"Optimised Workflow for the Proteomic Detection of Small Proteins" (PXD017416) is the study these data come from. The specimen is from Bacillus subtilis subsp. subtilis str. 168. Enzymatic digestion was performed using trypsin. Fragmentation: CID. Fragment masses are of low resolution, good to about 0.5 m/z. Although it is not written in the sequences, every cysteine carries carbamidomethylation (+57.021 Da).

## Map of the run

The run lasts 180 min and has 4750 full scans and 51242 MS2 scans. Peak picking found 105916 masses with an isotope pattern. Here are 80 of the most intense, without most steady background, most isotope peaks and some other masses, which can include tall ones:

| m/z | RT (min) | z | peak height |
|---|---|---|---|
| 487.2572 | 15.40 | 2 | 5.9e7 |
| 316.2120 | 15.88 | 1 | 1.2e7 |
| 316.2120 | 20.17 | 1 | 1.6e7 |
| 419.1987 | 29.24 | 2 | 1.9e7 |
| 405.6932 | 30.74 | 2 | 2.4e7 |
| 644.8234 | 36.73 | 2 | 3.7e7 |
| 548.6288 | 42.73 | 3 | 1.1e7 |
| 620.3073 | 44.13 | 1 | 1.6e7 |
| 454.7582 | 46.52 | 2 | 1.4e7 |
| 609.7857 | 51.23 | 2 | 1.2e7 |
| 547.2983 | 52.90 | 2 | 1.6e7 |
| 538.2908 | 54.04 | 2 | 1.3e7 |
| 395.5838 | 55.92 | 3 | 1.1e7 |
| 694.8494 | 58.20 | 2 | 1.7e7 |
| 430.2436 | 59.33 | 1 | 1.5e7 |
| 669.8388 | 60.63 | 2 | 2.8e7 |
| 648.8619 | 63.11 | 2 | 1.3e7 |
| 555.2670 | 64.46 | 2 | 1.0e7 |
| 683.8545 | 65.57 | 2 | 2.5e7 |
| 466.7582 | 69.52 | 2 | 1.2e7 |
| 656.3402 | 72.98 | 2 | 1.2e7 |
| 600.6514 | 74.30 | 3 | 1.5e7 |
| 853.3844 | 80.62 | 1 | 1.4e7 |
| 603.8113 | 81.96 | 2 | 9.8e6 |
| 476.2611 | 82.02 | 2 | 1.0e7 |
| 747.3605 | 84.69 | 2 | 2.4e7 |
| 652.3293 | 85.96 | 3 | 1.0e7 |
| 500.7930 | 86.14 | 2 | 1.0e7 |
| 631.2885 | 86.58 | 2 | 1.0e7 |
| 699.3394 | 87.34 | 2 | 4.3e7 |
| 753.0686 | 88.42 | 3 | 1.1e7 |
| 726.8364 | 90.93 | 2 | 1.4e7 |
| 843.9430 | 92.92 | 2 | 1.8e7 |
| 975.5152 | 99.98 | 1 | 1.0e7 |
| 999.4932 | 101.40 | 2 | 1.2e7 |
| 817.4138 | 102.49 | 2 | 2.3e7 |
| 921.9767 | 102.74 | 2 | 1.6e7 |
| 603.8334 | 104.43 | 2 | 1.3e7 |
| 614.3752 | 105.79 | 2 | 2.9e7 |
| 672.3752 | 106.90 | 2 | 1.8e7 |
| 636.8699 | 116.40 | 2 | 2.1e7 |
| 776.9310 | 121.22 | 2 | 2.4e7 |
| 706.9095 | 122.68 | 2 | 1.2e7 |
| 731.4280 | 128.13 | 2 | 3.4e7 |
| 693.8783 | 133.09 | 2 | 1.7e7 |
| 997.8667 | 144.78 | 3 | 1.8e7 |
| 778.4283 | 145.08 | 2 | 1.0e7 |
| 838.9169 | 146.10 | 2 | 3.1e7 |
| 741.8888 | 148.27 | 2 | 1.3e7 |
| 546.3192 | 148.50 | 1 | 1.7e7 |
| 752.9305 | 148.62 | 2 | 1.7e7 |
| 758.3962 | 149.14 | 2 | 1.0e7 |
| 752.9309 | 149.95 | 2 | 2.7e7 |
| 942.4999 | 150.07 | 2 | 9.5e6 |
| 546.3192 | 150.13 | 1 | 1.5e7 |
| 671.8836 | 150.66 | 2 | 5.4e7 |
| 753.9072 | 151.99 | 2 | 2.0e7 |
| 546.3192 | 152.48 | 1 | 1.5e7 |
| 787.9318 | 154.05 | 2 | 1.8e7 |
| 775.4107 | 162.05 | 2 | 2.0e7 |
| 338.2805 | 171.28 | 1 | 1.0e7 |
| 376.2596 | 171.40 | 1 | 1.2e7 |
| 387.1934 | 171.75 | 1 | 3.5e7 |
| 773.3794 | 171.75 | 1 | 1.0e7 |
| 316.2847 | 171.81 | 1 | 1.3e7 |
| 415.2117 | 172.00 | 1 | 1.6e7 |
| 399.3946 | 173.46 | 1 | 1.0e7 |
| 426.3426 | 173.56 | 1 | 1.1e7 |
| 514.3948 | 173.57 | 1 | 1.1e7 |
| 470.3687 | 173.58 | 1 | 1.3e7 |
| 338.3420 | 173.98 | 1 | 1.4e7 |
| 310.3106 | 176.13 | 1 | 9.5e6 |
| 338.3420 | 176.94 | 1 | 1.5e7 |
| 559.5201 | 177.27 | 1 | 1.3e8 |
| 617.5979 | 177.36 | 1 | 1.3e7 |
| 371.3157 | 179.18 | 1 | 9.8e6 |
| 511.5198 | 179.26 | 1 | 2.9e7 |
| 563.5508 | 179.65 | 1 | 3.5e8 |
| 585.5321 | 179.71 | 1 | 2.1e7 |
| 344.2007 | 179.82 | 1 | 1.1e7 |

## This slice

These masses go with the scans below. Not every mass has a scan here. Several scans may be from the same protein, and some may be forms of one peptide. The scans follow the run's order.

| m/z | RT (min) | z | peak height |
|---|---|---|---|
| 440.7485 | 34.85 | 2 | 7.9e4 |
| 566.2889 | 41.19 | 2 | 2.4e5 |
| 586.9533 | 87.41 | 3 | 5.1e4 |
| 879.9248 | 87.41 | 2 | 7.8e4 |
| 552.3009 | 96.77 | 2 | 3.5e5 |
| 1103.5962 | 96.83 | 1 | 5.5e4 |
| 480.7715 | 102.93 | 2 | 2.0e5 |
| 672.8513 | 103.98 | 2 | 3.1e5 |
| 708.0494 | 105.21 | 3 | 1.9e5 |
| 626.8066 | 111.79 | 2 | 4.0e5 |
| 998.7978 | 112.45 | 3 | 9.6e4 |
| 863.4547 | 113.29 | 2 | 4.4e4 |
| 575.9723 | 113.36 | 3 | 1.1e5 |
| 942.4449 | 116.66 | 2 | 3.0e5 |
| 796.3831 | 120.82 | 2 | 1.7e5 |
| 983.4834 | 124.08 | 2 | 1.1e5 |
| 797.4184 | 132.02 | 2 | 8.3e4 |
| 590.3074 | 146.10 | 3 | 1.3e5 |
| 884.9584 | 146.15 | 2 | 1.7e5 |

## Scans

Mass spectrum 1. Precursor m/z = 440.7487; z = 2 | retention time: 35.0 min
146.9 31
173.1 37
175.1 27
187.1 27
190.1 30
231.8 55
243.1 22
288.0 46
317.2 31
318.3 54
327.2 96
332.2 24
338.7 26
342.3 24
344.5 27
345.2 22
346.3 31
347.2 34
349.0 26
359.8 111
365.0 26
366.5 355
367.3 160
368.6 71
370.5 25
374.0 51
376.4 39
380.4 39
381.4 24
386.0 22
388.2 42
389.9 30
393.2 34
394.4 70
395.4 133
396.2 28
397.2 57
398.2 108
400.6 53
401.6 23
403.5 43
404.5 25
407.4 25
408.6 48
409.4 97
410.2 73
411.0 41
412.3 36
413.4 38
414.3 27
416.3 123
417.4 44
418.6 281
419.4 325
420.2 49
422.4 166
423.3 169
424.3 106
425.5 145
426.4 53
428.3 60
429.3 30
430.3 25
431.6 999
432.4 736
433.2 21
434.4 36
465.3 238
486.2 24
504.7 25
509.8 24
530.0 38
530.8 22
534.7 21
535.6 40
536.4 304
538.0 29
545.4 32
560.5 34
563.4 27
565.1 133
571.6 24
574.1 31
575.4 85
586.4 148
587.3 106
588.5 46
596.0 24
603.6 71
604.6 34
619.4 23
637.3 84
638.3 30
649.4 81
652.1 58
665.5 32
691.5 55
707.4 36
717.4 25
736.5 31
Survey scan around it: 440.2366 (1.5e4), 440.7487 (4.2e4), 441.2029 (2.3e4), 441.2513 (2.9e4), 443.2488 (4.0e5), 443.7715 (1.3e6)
Possible sequences:
#1 SGSLAFK(+43.01)K 0.75
#2 SGSLAFKK(+43.01) 0.15
Positional isomers that this scan does not fully resolve.
Identified fragments (best match): 318.3 [y2] | 465.3 [y3] | 536.4 [y4] | 649.4 [y5] | 736.5 [y6] | 345.2 [b4] | 416.3 [b5] | 563.4 [b6] | 327.2 [b4-H2O] | 398.2 [b5-H2O] | 717.4 [b7-NH3] | 431.6 [precursor-H2O++] | 417.4 [b5 iso1]

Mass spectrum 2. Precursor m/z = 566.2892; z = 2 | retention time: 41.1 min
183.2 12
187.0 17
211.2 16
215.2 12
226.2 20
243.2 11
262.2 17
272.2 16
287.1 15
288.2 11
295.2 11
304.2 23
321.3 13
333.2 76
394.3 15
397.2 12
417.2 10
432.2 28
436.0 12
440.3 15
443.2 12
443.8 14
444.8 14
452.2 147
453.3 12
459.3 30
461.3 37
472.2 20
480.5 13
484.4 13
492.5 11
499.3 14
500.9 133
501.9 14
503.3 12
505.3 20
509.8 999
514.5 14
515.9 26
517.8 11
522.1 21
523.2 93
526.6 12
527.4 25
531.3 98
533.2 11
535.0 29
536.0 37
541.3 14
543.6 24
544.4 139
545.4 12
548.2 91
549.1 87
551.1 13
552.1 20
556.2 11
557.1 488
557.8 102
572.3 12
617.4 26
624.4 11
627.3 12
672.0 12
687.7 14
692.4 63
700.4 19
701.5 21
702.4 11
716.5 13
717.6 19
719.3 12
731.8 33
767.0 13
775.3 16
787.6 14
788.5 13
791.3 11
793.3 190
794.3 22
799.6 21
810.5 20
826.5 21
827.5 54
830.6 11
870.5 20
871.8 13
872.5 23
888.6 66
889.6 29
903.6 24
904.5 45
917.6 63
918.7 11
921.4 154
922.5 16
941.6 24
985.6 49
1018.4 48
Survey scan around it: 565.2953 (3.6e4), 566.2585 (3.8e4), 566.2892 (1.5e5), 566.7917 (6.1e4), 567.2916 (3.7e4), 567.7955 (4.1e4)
Possible sequences:
#1 LPQTEMVADK 0.99
Identified fragments: 333.2 [y3] | 432.2 [y4] | 692.4 [y6] | 793.3 [y7] | 921.4 [y8] | 461.3 [y8++] | 1018.4 [y9] | 509.8 [y9++] | 985.6 [b9] | 904.5 [y8-NH3] | 452.2 [y8-H2O++] | 500.9 [y9-H2O++] | 557.1 [precursor-H2O++] | 794.3 [y7 iso1] | 922.5 [y8 iso1]

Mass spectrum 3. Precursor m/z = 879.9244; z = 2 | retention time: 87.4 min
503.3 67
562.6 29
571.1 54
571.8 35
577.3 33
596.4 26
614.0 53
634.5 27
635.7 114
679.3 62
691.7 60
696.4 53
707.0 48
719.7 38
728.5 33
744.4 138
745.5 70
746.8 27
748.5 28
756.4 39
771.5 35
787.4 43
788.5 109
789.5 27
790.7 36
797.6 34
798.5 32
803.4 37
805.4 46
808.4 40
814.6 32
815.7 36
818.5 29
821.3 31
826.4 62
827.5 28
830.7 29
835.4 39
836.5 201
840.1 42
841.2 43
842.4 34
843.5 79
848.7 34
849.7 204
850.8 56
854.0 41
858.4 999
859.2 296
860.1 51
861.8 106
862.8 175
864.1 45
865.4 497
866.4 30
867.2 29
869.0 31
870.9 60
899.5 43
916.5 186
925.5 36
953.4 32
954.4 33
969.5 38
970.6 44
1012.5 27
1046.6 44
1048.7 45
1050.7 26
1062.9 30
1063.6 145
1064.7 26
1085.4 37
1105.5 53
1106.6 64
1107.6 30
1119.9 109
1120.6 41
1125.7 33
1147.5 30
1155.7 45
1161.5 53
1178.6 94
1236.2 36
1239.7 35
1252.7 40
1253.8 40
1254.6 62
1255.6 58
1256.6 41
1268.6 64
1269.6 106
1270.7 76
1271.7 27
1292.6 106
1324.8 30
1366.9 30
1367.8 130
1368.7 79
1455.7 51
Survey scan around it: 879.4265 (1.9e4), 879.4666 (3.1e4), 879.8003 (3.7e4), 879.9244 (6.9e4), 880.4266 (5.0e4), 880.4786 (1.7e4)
Possible sequences:
#1 FGVYNDFGANK(+43.01)DQLK 0.90
Identified fragments: 503.3 [y4] | 788.5 [y6] | 916.5 [y8] | 1063.6 [y9] | 1178.6 [y10] | 1292.6 [y11] | 1455.7 [y12] | 696.4 [b6] | 1085.4 [b10] | 899.5 [y8-NH3] | 679.3 [b6-NH3] | 826.4 [b7-NH3] | 954.4 [b9-NH3] | 789.5 [y6 iso1] | 827.5 [b7-NH3 iso1] | 1064.7 [y9 iso1]

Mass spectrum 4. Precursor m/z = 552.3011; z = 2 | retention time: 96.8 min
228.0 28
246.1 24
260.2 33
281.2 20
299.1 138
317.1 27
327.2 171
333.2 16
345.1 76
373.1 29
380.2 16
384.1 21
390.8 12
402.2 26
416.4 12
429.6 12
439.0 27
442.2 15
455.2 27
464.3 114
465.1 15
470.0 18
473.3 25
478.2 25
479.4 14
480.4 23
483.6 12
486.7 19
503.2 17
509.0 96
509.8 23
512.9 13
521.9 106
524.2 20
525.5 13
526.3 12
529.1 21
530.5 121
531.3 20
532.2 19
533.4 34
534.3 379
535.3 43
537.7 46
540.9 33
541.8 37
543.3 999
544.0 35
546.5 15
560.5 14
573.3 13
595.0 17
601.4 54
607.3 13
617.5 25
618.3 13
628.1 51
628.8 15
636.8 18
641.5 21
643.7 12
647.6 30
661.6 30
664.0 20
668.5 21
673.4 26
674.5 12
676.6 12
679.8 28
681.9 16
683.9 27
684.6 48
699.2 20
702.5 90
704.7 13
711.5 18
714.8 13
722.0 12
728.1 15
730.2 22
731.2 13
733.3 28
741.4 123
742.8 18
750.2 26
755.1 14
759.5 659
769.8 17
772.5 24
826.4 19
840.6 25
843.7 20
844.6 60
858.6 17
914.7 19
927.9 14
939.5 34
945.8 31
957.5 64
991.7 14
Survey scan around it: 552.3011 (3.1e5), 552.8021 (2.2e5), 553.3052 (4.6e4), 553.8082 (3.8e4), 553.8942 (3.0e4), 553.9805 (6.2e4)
Possible sequences:
#1 (+43.01)-DSVGTDIILK 0.85
Identified fragments: 260.2 [y2] | 601.4 [y5] | 702.5 [y6] | 759.5 [y7] | 473.3 [y9++] | 246.1 [b2] | 345.1 [b3] | 402.2 [b4] | 844.6 [b8] | 957.5 [b9] | 741.4 [y7-H2O] | 840.6 [y8-H2O] | 464.3 [y9-H2O++] | 327.2 [b3-H2O] | 384.1 [b4-H2O] | 939.5 [b9-H2O] | 317.1 [a3] | 543.3 [precursor-H2O++]

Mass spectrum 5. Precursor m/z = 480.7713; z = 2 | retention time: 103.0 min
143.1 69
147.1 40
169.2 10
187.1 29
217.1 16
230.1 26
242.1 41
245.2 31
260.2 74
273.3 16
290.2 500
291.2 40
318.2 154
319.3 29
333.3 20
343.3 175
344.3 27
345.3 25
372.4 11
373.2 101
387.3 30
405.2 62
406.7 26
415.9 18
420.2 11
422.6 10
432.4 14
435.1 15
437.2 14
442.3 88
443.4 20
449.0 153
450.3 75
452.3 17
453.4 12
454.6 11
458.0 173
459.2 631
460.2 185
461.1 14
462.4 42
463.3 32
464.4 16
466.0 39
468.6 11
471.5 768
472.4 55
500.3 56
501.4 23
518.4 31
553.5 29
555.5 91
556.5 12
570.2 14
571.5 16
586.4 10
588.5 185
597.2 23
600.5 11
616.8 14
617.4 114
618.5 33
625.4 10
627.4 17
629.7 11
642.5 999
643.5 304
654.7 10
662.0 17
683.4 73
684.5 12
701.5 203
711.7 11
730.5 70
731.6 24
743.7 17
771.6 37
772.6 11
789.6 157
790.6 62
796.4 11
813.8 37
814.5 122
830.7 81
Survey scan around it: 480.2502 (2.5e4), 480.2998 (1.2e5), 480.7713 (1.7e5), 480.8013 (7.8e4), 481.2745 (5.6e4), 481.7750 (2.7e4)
Possible sequences:
#1 (+43.01)-SELQSLLK 0.80
Identified fragments: 147.1 [y1] | 588.5 [y5] | 830.7 [y7] | 814.5 [b7] | 442.3 [y4-H2O] | 242.1 [b2-H2O] | 373.2 [b3 or y3] | 701.5 [y6 or b6] | 471.5 [precursor-H2O++]

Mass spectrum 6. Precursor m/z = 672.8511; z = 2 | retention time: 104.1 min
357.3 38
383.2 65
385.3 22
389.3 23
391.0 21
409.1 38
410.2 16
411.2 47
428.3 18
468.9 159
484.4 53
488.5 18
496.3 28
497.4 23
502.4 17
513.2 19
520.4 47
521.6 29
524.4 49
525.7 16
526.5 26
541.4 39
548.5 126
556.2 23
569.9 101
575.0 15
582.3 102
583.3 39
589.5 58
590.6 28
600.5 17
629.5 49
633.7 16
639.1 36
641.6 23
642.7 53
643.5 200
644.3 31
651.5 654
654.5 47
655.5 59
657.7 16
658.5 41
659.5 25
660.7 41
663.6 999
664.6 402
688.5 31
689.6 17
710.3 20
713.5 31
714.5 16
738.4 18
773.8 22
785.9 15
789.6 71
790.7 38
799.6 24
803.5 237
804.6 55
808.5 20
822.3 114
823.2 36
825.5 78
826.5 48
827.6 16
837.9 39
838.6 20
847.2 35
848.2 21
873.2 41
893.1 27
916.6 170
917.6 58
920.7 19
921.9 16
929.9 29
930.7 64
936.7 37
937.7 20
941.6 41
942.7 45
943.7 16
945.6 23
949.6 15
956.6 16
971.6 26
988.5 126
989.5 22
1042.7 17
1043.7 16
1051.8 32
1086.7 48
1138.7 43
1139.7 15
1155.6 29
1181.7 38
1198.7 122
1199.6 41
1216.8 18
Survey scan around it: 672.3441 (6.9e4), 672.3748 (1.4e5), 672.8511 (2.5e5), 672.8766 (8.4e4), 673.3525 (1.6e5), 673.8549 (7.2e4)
Possible sequences:
#1 (+43.01)-YSDFIRYPIK 0.90
Identified fragments: 357.3 [y3] | 520.4 [y4] | 789.6 [y6] | 936.7 [y7] | 468.9 [y7++] | 1051.8 [y8] | 1138.7 [y9] | 569.9 [y9++] | 409.1 [b3] | 556.2 [b4] | 825.5 [b6] | 988.5 [b7] | 1198.7 [b9] | 651.5 [b5-H2O] | 971.6 [b7-NH3] | 1181.7 [b9-NH3] | 663.6 [precursor-H2O++] | 790.7 [y6 iso1] | 826.5 [b6 iso1] | 937.7 [y7 iso1] | 989.5 [b7 iso1] | 1139.7 [y9 iso1] | 1199.6 [b9 iso1]

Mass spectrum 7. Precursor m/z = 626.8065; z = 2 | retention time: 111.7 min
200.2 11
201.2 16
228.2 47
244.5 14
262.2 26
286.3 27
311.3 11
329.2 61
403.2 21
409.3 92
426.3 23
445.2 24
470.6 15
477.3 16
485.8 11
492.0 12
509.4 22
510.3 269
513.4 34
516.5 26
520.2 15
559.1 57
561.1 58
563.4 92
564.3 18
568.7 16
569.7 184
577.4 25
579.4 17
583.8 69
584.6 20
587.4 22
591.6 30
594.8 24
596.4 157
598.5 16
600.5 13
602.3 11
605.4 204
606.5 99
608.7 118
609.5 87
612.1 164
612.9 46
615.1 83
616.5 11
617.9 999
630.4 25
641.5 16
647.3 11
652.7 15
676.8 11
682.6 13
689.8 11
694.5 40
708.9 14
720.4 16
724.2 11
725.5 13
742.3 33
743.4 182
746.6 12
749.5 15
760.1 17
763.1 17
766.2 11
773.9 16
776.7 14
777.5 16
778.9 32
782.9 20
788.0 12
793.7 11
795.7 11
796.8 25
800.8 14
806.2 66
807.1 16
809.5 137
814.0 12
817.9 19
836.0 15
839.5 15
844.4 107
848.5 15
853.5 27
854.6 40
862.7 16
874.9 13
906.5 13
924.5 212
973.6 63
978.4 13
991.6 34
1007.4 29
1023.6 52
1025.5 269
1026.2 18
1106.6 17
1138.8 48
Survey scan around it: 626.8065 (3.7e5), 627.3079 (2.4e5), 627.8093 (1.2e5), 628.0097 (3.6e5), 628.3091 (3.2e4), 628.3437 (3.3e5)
Possible sequences:
#1 (+43.01)-ALTDDALTFDK 0.85
Identified fragments: 262.2 [y2] | 409.3 [y3] | 510.3 [y4] | 694.5 [y6] | 809.5 [y7] | 924.5 [y8] | 1025.5 [y9] | 513.4 [y9++] | 1138.8 [y10] | 569.7 [y10++] | 228.2 [b2] | 329.2 [b3] | 559.1 [b5] | 630.4 [b6] | 743.4 [b7] | 844.4 [b8] | 991.6 [b9] | 605.4 [y5-H2O] | 426.3 [b4-H2O] | 973.6 [b9-H2O] | 617.9 [precursor-H2O++] | 606.5 [y5-H2O iso1]

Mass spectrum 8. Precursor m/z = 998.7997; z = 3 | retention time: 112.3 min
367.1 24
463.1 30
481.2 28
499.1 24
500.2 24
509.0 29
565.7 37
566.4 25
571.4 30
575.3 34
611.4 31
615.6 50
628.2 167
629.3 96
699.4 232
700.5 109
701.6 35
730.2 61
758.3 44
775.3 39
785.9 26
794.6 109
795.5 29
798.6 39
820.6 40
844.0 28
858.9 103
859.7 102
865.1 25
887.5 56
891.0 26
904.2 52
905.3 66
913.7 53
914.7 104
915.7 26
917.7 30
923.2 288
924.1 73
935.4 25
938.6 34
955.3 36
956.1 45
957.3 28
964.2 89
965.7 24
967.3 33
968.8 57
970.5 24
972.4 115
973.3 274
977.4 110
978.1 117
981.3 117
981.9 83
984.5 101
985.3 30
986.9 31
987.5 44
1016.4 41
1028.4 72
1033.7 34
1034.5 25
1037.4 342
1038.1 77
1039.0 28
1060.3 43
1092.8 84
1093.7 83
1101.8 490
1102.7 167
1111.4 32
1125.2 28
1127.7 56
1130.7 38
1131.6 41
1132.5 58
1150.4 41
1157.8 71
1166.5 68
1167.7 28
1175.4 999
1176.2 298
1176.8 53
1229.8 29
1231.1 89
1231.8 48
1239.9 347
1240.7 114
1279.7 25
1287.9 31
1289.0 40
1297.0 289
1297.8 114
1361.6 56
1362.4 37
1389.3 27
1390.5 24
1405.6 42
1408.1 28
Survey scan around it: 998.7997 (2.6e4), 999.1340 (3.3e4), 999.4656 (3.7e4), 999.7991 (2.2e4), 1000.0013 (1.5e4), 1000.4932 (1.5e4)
Possible sequences:
#1 EGSENEFEEVQEEQTVNSMVPIWRK 0.99
Identified fragments: 699.4 [y5] | 798.6 [y6] | 1016.4 [y8] | 1130.7 [y9] | 1229.8 [y10] | 794.6 [y13++] | 858.9 [y14++] | 923.2 [y15++] | 972.4 [y16++] | 1037.4 [y17++] | 1101.8 [y18++] | 1175.4 [y19++] | 1239.9 [y20++] | 1297.0 [y21++] | 1150.4 [b10] | 1092.8 [y18-H2O++] | 628.2 [b6-H2O] | 775.3 [b7-H2O] | 1231.1 [y20-NH3++ or y20-H2O++] | 700.5 [y5 iso1]

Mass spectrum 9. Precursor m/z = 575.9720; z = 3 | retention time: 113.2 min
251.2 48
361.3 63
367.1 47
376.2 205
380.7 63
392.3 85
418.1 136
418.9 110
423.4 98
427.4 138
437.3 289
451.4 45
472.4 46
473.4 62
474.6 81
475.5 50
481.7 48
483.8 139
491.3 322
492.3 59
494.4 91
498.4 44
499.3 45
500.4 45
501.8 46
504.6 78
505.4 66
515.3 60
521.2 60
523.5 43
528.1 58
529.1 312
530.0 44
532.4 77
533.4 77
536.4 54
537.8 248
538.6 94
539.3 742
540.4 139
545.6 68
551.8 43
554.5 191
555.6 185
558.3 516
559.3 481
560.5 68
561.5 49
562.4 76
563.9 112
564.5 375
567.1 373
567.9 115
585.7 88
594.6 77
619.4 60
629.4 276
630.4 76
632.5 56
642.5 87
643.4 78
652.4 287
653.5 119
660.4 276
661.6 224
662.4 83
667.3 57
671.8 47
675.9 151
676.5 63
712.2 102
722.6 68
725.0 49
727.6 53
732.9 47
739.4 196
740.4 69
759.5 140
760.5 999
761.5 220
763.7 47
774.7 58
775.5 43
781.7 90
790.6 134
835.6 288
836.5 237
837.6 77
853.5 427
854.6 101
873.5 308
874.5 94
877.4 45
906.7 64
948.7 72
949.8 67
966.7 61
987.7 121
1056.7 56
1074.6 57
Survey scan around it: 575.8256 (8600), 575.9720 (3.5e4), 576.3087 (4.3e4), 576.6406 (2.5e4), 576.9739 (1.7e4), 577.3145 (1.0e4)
Possible sequences:
#1 RLLDMMINSIYTQK 0.99
Identified fragments: 376.2 [y3] | 539.3 [y4] | 652.4 [y5] | 739.4 [y6] | 853.5 [y7] | 427.4 [y7++] | 966.7 [y8] | 483.8 [y8++] | 498.4 [b4] | 629.4 [b5] | 760.5 [b6] | 873.5 [b7] | 437.3 [b7++] | 987.7 [b8] | 494.4 [b8++] | 1074.6 [b9] | 537.8 [b9++] | 675.9 [b11++] | 790.6 [b13++] | 529.1 [b9-H2O++] | 781.7 [b13-H2O++] | 540.4 [y4 iso1] | 630.4 [b5 iso1] | 653.5 [y5 iso1] | 740.4 [y6 iso1] | 761.5 [b6 iso1] | 854.6 [y7 iso1] | 874.5 [b7 iso1]

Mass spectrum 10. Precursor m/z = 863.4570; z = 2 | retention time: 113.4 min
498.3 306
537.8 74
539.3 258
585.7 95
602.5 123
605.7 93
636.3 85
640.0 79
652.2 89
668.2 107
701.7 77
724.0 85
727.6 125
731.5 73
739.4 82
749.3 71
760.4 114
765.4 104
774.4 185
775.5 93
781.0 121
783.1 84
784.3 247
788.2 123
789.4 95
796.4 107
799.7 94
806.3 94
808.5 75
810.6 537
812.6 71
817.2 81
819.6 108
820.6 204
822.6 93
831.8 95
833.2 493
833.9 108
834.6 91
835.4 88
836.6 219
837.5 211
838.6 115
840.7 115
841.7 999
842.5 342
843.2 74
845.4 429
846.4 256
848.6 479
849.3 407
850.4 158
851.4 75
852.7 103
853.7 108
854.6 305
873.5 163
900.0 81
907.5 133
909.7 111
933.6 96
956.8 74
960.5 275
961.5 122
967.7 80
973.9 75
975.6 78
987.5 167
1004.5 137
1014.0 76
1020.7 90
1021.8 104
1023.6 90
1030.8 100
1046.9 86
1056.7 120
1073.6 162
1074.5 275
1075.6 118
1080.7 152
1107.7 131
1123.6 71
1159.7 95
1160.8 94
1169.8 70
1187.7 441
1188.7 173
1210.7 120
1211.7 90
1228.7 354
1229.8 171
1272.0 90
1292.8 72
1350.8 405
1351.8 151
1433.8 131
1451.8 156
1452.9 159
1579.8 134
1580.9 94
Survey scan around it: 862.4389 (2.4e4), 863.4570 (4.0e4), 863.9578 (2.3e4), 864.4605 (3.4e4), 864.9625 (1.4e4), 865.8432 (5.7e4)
The same neutral mass as scan 9, in a different charge state and at about the same time. The peaks in common include that scan's b4, b6, b7, b8, b9, b9++, y4 and y6.
Possible sequences:
#1 RLLDMMINSIYTQK 0.99
Identified fragments: 539.3 [y4] | 739.4 [y6] | 1228.7 [y10] | 498.3 [b4] | 760.4 [b6] | 873.5 [b7] | 987.5 [b8] | 1074.5 [b9] | 537.8 [b9++] | 1187.7 [b10] | 1350.8 [b11] | 1451.8 [b12] | 1579.8 [b13] | 1169.8 [b10-H2O] | 1433.8 [b12-H2O] | 854.6 [precursor-H2O++] | 1075.6 [b9 iso1] | 1188.7 [b10 iso1] | 1229.8 [y10 iso1] | 1351.8 [b11 iso1] | 1452.9 [b12 iso1] | 1580.9 [b13 iso1]

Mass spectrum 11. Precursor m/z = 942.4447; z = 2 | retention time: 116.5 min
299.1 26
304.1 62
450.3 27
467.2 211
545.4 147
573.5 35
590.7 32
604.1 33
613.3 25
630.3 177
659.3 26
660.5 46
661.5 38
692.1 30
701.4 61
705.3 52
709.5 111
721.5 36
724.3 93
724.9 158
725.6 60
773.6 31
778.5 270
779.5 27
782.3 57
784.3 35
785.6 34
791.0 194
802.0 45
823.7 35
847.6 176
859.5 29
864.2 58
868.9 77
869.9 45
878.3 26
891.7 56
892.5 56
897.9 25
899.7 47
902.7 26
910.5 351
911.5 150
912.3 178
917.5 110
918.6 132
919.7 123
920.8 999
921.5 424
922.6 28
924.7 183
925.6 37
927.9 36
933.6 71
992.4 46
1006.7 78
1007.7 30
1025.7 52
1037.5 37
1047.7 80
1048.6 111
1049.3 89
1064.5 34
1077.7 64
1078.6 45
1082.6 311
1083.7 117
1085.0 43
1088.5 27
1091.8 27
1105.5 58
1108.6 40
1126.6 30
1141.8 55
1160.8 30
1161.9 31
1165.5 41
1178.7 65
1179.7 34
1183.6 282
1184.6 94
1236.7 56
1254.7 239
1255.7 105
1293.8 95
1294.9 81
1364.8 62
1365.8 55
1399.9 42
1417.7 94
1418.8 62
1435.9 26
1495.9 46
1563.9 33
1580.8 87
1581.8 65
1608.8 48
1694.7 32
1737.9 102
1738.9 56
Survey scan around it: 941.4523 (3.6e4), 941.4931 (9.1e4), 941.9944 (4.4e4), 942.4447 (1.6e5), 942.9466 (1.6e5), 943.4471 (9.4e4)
Possible sequences:
#1 (+43.01)-FIYYATGDSYDRIEK 0.85
Identified fragments: 545.4 [y4] | 660.5 [y5] | 910.5 [y7] | 1082.6 [y9] | 1183.6 [y10] | 1254.7 [y11] | 1417.7 [y12] | 709.5 [y12++] | 1580.8 [y13] | 791.0 [y13++] | 847.6 [y14++] | 304.1 [b2] | 467.2 [b3] | 630.3 [b4] | 701.4 [b5] | 859.5 [b7] | 1608.8 [b13] | 1737.9 [b14] | 892.5 [y7-H2O] | 1165.5 [y10-H2O] | 1236.7 [y11-H2O] | 1563.9 [y13-NH3] | 933.6 [precursor-H2O++] | 911.5 [y7 iso1] | 1083.7 [y9 iso1] | 1184.6 [y10 iso1] | 1255.7 [y11 iso1] | 1418.8 [y12 iso1] | 1581.8 [y13 iso1] | 1738.9 [b14 iso1]

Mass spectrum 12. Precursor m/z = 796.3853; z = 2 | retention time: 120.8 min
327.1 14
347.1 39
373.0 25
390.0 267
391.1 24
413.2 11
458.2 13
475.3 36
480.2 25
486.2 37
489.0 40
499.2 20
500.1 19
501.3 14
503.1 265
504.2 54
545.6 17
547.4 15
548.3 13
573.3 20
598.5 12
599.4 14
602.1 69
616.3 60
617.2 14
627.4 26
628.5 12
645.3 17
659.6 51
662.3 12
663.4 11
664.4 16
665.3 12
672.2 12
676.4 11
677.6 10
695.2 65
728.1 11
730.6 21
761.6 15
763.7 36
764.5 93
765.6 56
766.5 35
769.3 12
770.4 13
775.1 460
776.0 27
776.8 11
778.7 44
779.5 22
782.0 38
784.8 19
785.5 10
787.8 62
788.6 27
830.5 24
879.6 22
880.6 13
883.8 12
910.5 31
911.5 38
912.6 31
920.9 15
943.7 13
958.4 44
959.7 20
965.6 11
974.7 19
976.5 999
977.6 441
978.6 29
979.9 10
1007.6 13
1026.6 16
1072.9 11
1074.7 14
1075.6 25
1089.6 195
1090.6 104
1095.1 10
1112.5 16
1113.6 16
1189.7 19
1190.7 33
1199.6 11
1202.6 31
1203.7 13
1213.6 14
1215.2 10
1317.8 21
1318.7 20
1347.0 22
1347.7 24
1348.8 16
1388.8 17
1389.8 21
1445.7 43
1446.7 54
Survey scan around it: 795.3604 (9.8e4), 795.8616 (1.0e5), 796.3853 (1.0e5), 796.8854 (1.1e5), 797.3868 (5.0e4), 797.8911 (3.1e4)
Possible sequences:
#1 (+43.01)-CADLLPDHFSFVK 0.90
Identified fragments: 627.4 [y5] | 764.5 [y6] | 879.6 [y7] | 976.5 [y8] | 1089.6 [y9] | 1202.6 [y10] | 602.1 [y10++] | 1317.8 [y11] | 659.6 [y11++] | 390.0 [b3] | 503.1 [b4] | 616.3 [b5] | 1445.7 [b12] | 958.4 [y8-H2O] | 486.2 [b4-NH3] | 475.3 [a4] | 391.1 [b3 iso1] | 504.2 [b4 iso1] | 617.2 [b5 iso1] | 628.5 [y5 iso1] | 765.6 [y6 iso1] | 880.6 [y7 iso1] | 977.6 [y8 iso1] | 1090.6 [y9 iso1] | 1203.7 [y10 iso1] | 1318.7 [y11 iso1]

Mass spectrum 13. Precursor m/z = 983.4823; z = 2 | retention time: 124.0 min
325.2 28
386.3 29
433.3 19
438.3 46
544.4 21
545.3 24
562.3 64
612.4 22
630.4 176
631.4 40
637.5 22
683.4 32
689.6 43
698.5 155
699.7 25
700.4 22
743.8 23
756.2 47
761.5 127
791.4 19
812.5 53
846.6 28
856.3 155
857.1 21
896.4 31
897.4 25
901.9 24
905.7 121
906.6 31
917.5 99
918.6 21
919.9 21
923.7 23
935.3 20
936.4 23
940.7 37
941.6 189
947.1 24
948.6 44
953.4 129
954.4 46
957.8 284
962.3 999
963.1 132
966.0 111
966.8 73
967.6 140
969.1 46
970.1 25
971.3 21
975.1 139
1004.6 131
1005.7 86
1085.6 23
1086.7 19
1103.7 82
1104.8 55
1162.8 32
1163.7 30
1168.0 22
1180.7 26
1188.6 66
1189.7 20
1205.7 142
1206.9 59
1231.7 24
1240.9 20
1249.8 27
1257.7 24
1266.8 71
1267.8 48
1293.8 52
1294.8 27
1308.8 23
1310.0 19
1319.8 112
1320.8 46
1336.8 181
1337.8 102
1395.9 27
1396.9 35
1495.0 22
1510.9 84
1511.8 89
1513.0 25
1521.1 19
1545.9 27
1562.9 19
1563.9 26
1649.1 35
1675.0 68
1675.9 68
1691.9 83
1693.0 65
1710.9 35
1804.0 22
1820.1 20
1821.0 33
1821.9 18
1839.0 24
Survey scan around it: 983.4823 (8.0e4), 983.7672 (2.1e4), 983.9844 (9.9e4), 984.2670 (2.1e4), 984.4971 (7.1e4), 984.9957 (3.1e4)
Possible sequences:
#1 (+43.01)-LVSLDEYVSRMPEEQK 0.90
Identified fragments: 630.4 [y5] | 761.5 [y6] | 917.5 [y7] | 1004.6 [y8] | 1103.7 [y9] | 1266.8 [y10] | 1395.9 [y11] | 698.5 [y11++] | 1510.9 [y12] | 812.5 [y13++] | 1710.9 [y14] | 856.3 [y14++] | 905.7 [y15++] | 700.4 [b6] | 1205.7 [b10] | 1336.8 [b11] | 1562.9 [b13] | 1691.9 [b14] | 1820.1 [b15] | 386.3 [y3-H2O] | 612.4 [y5-H2O] | 1085.6 [y9-H2O] | 1249.8 [y10-NH3] | 438.3 [b4-H2O] | 1188.6 [b10-NH3] | 1319.8 [b11-NH3] | 1545.9 [b13-NH3] | 1308.8 [a11] | 631.4 [y5 iso1] | 918.6 [y7 iso1] | 1005.7 [y8 iso1] | 1104.8 [y9 iso1] | 1189.7 [b10-NH3 iso1] | 1267.8 [y10 iso1] | 1320.8 [b11-NH3 iso1] | 1337.8 [b11 iso1] | 1511.8 [y12 iso1] | 1693.0 [b14 iso1]

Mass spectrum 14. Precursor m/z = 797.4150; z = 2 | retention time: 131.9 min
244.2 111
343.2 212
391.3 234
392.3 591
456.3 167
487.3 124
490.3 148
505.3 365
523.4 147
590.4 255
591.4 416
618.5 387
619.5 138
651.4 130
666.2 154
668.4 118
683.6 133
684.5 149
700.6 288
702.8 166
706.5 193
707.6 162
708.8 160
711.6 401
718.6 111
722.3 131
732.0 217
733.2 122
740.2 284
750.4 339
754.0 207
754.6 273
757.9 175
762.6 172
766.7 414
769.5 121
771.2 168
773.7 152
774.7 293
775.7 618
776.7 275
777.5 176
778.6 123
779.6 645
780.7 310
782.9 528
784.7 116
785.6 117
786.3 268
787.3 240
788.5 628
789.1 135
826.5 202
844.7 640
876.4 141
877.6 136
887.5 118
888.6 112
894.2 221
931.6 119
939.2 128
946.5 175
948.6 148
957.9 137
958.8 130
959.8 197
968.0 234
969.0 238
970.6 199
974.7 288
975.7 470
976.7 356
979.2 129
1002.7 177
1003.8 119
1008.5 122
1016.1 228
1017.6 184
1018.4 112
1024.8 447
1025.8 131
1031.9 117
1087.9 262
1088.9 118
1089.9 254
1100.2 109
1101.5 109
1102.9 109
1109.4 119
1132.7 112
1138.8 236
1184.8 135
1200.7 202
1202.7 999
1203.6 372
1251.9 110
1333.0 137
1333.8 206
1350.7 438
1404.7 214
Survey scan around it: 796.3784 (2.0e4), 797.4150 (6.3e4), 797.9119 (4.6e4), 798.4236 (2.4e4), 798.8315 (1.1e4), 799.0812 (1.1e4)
Possible sequences:
#1 (+43.01)-GLELYSNGVLIMNK 0.90
Identified fragments: 392.3 [y3] | 505.3 [y4] | 618.5 [y5] | 774.7 [y7] | 975.7 [y9] | 1138.8 [y10] | 1251.9 [y11] | 343.2 [b3] | 456.3 [b4] | 706.5 [b6] | 1202.7 [b11] | 1333.8 [b12] | 487.3 [y4-H2O] | 700.6 [y6-NH3] | 1184.8 [b11-H2O] | 591.4 [a5] | 788.5 [precursor-H2O++] | 976.7 [y9 iso1] | 1203.6 [b11 iso1]

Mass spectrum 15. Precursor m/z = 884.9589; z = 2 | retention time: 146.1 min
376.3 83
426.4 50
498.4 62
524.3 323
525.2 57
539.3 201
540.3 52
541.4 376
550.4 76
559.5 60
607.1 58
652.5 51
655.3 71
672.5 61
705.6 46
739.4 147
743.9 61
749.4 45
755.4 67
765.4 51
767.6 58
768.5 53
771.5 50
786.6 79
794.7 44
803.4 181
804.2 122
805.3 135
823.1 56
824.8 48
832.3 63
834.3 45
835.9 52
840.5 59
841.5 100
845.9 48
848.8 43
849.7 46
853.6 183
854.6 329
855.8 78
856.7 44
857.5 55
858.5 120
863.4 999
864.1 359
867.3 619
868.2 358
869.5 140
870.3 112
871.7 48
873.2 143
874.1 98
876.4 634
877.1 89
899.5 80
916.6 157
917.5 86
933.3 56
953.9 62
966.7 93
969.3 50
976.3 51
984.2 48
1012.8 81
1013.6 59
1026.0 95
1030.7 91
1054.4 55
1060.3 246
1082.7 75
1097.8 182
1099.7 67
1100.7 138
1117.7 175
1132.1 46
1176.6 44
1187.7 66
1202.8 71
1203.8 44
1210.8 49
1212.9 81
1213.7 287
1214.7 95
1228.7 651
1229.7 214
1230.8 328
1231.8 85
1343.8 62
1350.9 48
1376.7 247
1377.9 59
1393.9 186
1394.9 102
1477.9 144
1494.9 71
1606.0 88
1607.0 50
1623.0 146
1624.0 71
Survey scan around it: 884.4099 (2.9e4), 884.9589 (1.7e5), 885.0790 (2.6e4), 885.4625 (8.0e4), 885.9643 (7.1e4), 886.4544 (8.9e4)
Relative to scan 10, the neutral mass is about 43.00 Da heavier. Recurring here: that scan's y4, y6 and y10. Moved by the same mass: that scan's b4 to 541.4, b6 to 803.4, b7 to 916.6, b8 to 1030.7, b9 to 1117.7.
Possible sequences:
#1 (+43.01)-RLLDMMINSIYTQK 0.75
Identified fragments: 376.3 [y3] | 539.3 [y4] | 652.5 [y5] | 739.4 [y6] | 853.6 [y7] | 966.7 [y8] | 1097.8 [y9] | 1228.7 [y10] | 1343.8 [y11] | 426.4 [b3] | 541.4 [b4] | 672.5 [b5] | 803.4 [b6] | 916.6 [b7] | 1030.7 [b8] | 1117.7 [b9] | 1230.8 [b10] | 1393.9 [b11] | 1494.9 [b12] | 1623.0 [b13] | 1210.8 [y10-H2O] | 524.3 [b4-NH3] | 655.3 [b5-NH3] | 786.6 [b6-NH3] | 899.5 [b7-NH3] | 1099.7 [b9-H2O] | 1100.7 [b9-NH3] | 1213.7 [b10-NH3] | 1376.7 [b11-NH3] | 1477.9 [b12-NH3] | 1606.0 [b13-NH3] | 1202.8 [a10] | 876.4 [precursor-H2O++] | 525.2 [b4-NH3 iso1] | 540.3 [y4 iso1] | 804.2 [b6 iso1] | 917.5 [b7 iso1] | 1214.7 [b10-NH3 iso1] | 1229.7 [y10 iso1] | 1231.8 [b10 iso1] | 1377.9 [b11-NH3 iso1] | 1394.9 [b11 iso1] | 1607.0 [b13-NH3 iso1] | 1624.0 [b13 iso1]

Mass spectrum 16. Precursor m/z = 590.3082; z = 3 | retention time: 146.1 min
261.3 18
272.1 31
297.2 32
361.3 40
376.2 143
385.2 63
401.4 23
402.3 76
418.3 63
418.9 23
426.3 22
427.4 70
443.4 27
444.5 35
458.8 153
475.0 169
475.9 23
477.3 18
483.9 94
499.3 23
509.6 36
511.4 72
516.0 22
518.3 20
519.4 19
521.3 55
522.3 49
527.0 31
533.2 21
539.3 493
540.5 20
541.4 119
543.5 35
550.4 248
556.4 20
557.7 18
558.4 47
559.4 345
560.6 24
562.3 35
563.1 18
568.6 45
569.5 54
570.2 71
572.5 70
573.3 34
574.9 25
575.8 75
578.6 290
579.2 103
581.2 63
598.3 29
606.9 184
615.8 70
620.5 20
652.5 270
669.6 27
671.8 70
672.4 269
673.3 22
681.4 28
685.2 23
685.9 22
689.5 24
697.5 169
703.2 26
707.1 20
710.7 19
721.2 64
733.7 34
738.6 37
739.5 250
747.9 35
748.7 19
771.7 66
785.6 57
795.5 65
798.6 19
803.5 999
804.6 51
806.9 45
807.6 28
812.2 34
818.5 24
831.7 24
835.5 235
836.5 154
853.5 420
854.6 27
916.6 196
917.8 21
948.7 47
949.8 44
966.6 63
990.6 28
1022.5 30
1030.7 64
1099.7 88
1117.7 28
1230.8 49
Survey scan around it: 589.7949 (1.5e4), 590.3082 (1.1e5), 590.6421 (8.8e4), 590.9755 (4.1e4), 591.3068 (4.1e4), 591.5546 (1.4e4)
Relative to scan 10, this peptide measures about 43.00 Da heavier. Shared peaks include that scan's y4 and y6. Moved by the same mass: that scan's b4 to 541.4, b6 to 803.5, b7 to 916.6, b8 to 1030.7, b9 to 1117.7.
Possible sequences:
#1 (+43.01)-RLLDMMINSIYTQK 0.60
Identified fragments: 376.2 [y3] | 539.3 [y4] | 652.5 [y5] | 739.5 [y6] | 853.5 [y7] | 427.4 [y7++] | 966.6 [y8] | 483.9 [y8++] | 426.3 [b3] | 541.4 [b4] | 803.5 [b6] | 916.6 [b7] | 458.8 [b7++] | 1030.7 [b8] | 1117.7 [b9] | 559.4 [b9++] | 1230.8 [b10] | 697.5 [b11++] | 747.9 [b12++] | 521.3 [y4-H2O] | 835.5 [y7-H2O] | 475.0 [y8-H2O++] | 1099.7 [b9-H2O] | 550.4 [b9-H2O++] | 606.9 [b10-H2O++] | 672.4 [b5 or y11++] | 540.5 [y4 iso1] | 804.6 [b6 iso1] | 836.5 [y7-H2O iso1] | 854.6 [y7 iso1]

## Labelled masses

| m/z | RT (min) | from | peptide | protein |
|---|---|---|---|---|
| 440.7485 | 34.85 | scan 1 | SGSLAFK(+43.01)K (site uncertain) | htpG |
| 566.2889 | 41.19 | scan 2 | LPQTEMVADK | htpG |
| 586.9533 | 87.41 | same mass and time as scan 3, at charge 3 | FGVYNDFGANK(+43.01)DQLK | htpG |
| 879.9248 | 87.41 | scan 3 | FGVYNDFGANK(+43.01)DQLK | htpG |
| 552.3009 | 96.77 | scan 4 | (+43.01)-DSVGTDIILK | htpG |
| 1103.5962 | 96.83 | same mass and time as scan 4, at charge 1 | (+43.01)-DSVGTDIILK | htpG |
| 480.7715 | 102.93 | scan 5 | (+43.01)-SELQSLLK (uncertain) | htpG, if the peptide is right |
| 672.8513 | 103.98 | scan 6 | (+43.01)-YSDFIRYPIK | htpG |
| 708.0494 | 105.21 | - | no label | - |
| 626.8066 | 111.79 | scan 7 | (+43.01)-ALTDDALTFDK | htpG |
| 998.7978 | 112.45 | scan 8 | EGSENEFEEVQEEQTVNSMVPIWRK | htpG |
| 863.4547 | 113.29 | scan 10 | RLLDMMINSIYTQK | htpG |
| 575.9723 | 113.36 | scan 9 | RLLDMMINSIYTQK | htpG |
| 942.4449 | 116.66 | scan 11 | (+43.01)-FIYYATGDSYDRIEK | htpG |
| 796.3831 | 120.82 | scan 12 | (+43.01)-CADLLPDHFSFVK | htpG |
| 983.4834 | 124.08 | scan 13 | (+43.01)-LVSLDEYVSRMPEEQK | htpG |
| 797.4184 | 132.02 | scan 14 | (+43.01)-GLELYSNGVLIMNK | htpG |
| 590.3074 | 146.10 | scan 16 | (+43.01)-RLLDMMINSIYTQK (uncertain) | htpG, if the peptide is right |
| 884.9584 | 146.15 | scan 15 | (+43.01)-RLLDMMINSIYTQK (uncertain) | htpG, if the peptide is right |

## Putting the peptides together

- Scans 1, 2, 3, 4, 6, 7, 8, 9, 10, 11, 12, 13 and 14: 12 peptides of Chaperone protein HtpG (htpG, P46208). These scans cover residues 12-25, 47-57, 97-104, 163-172, 198-207, 217-241, 301-327, 389-403 and 416-456 of its 626 residues. Scans 5, 15 and 16 may belong here too.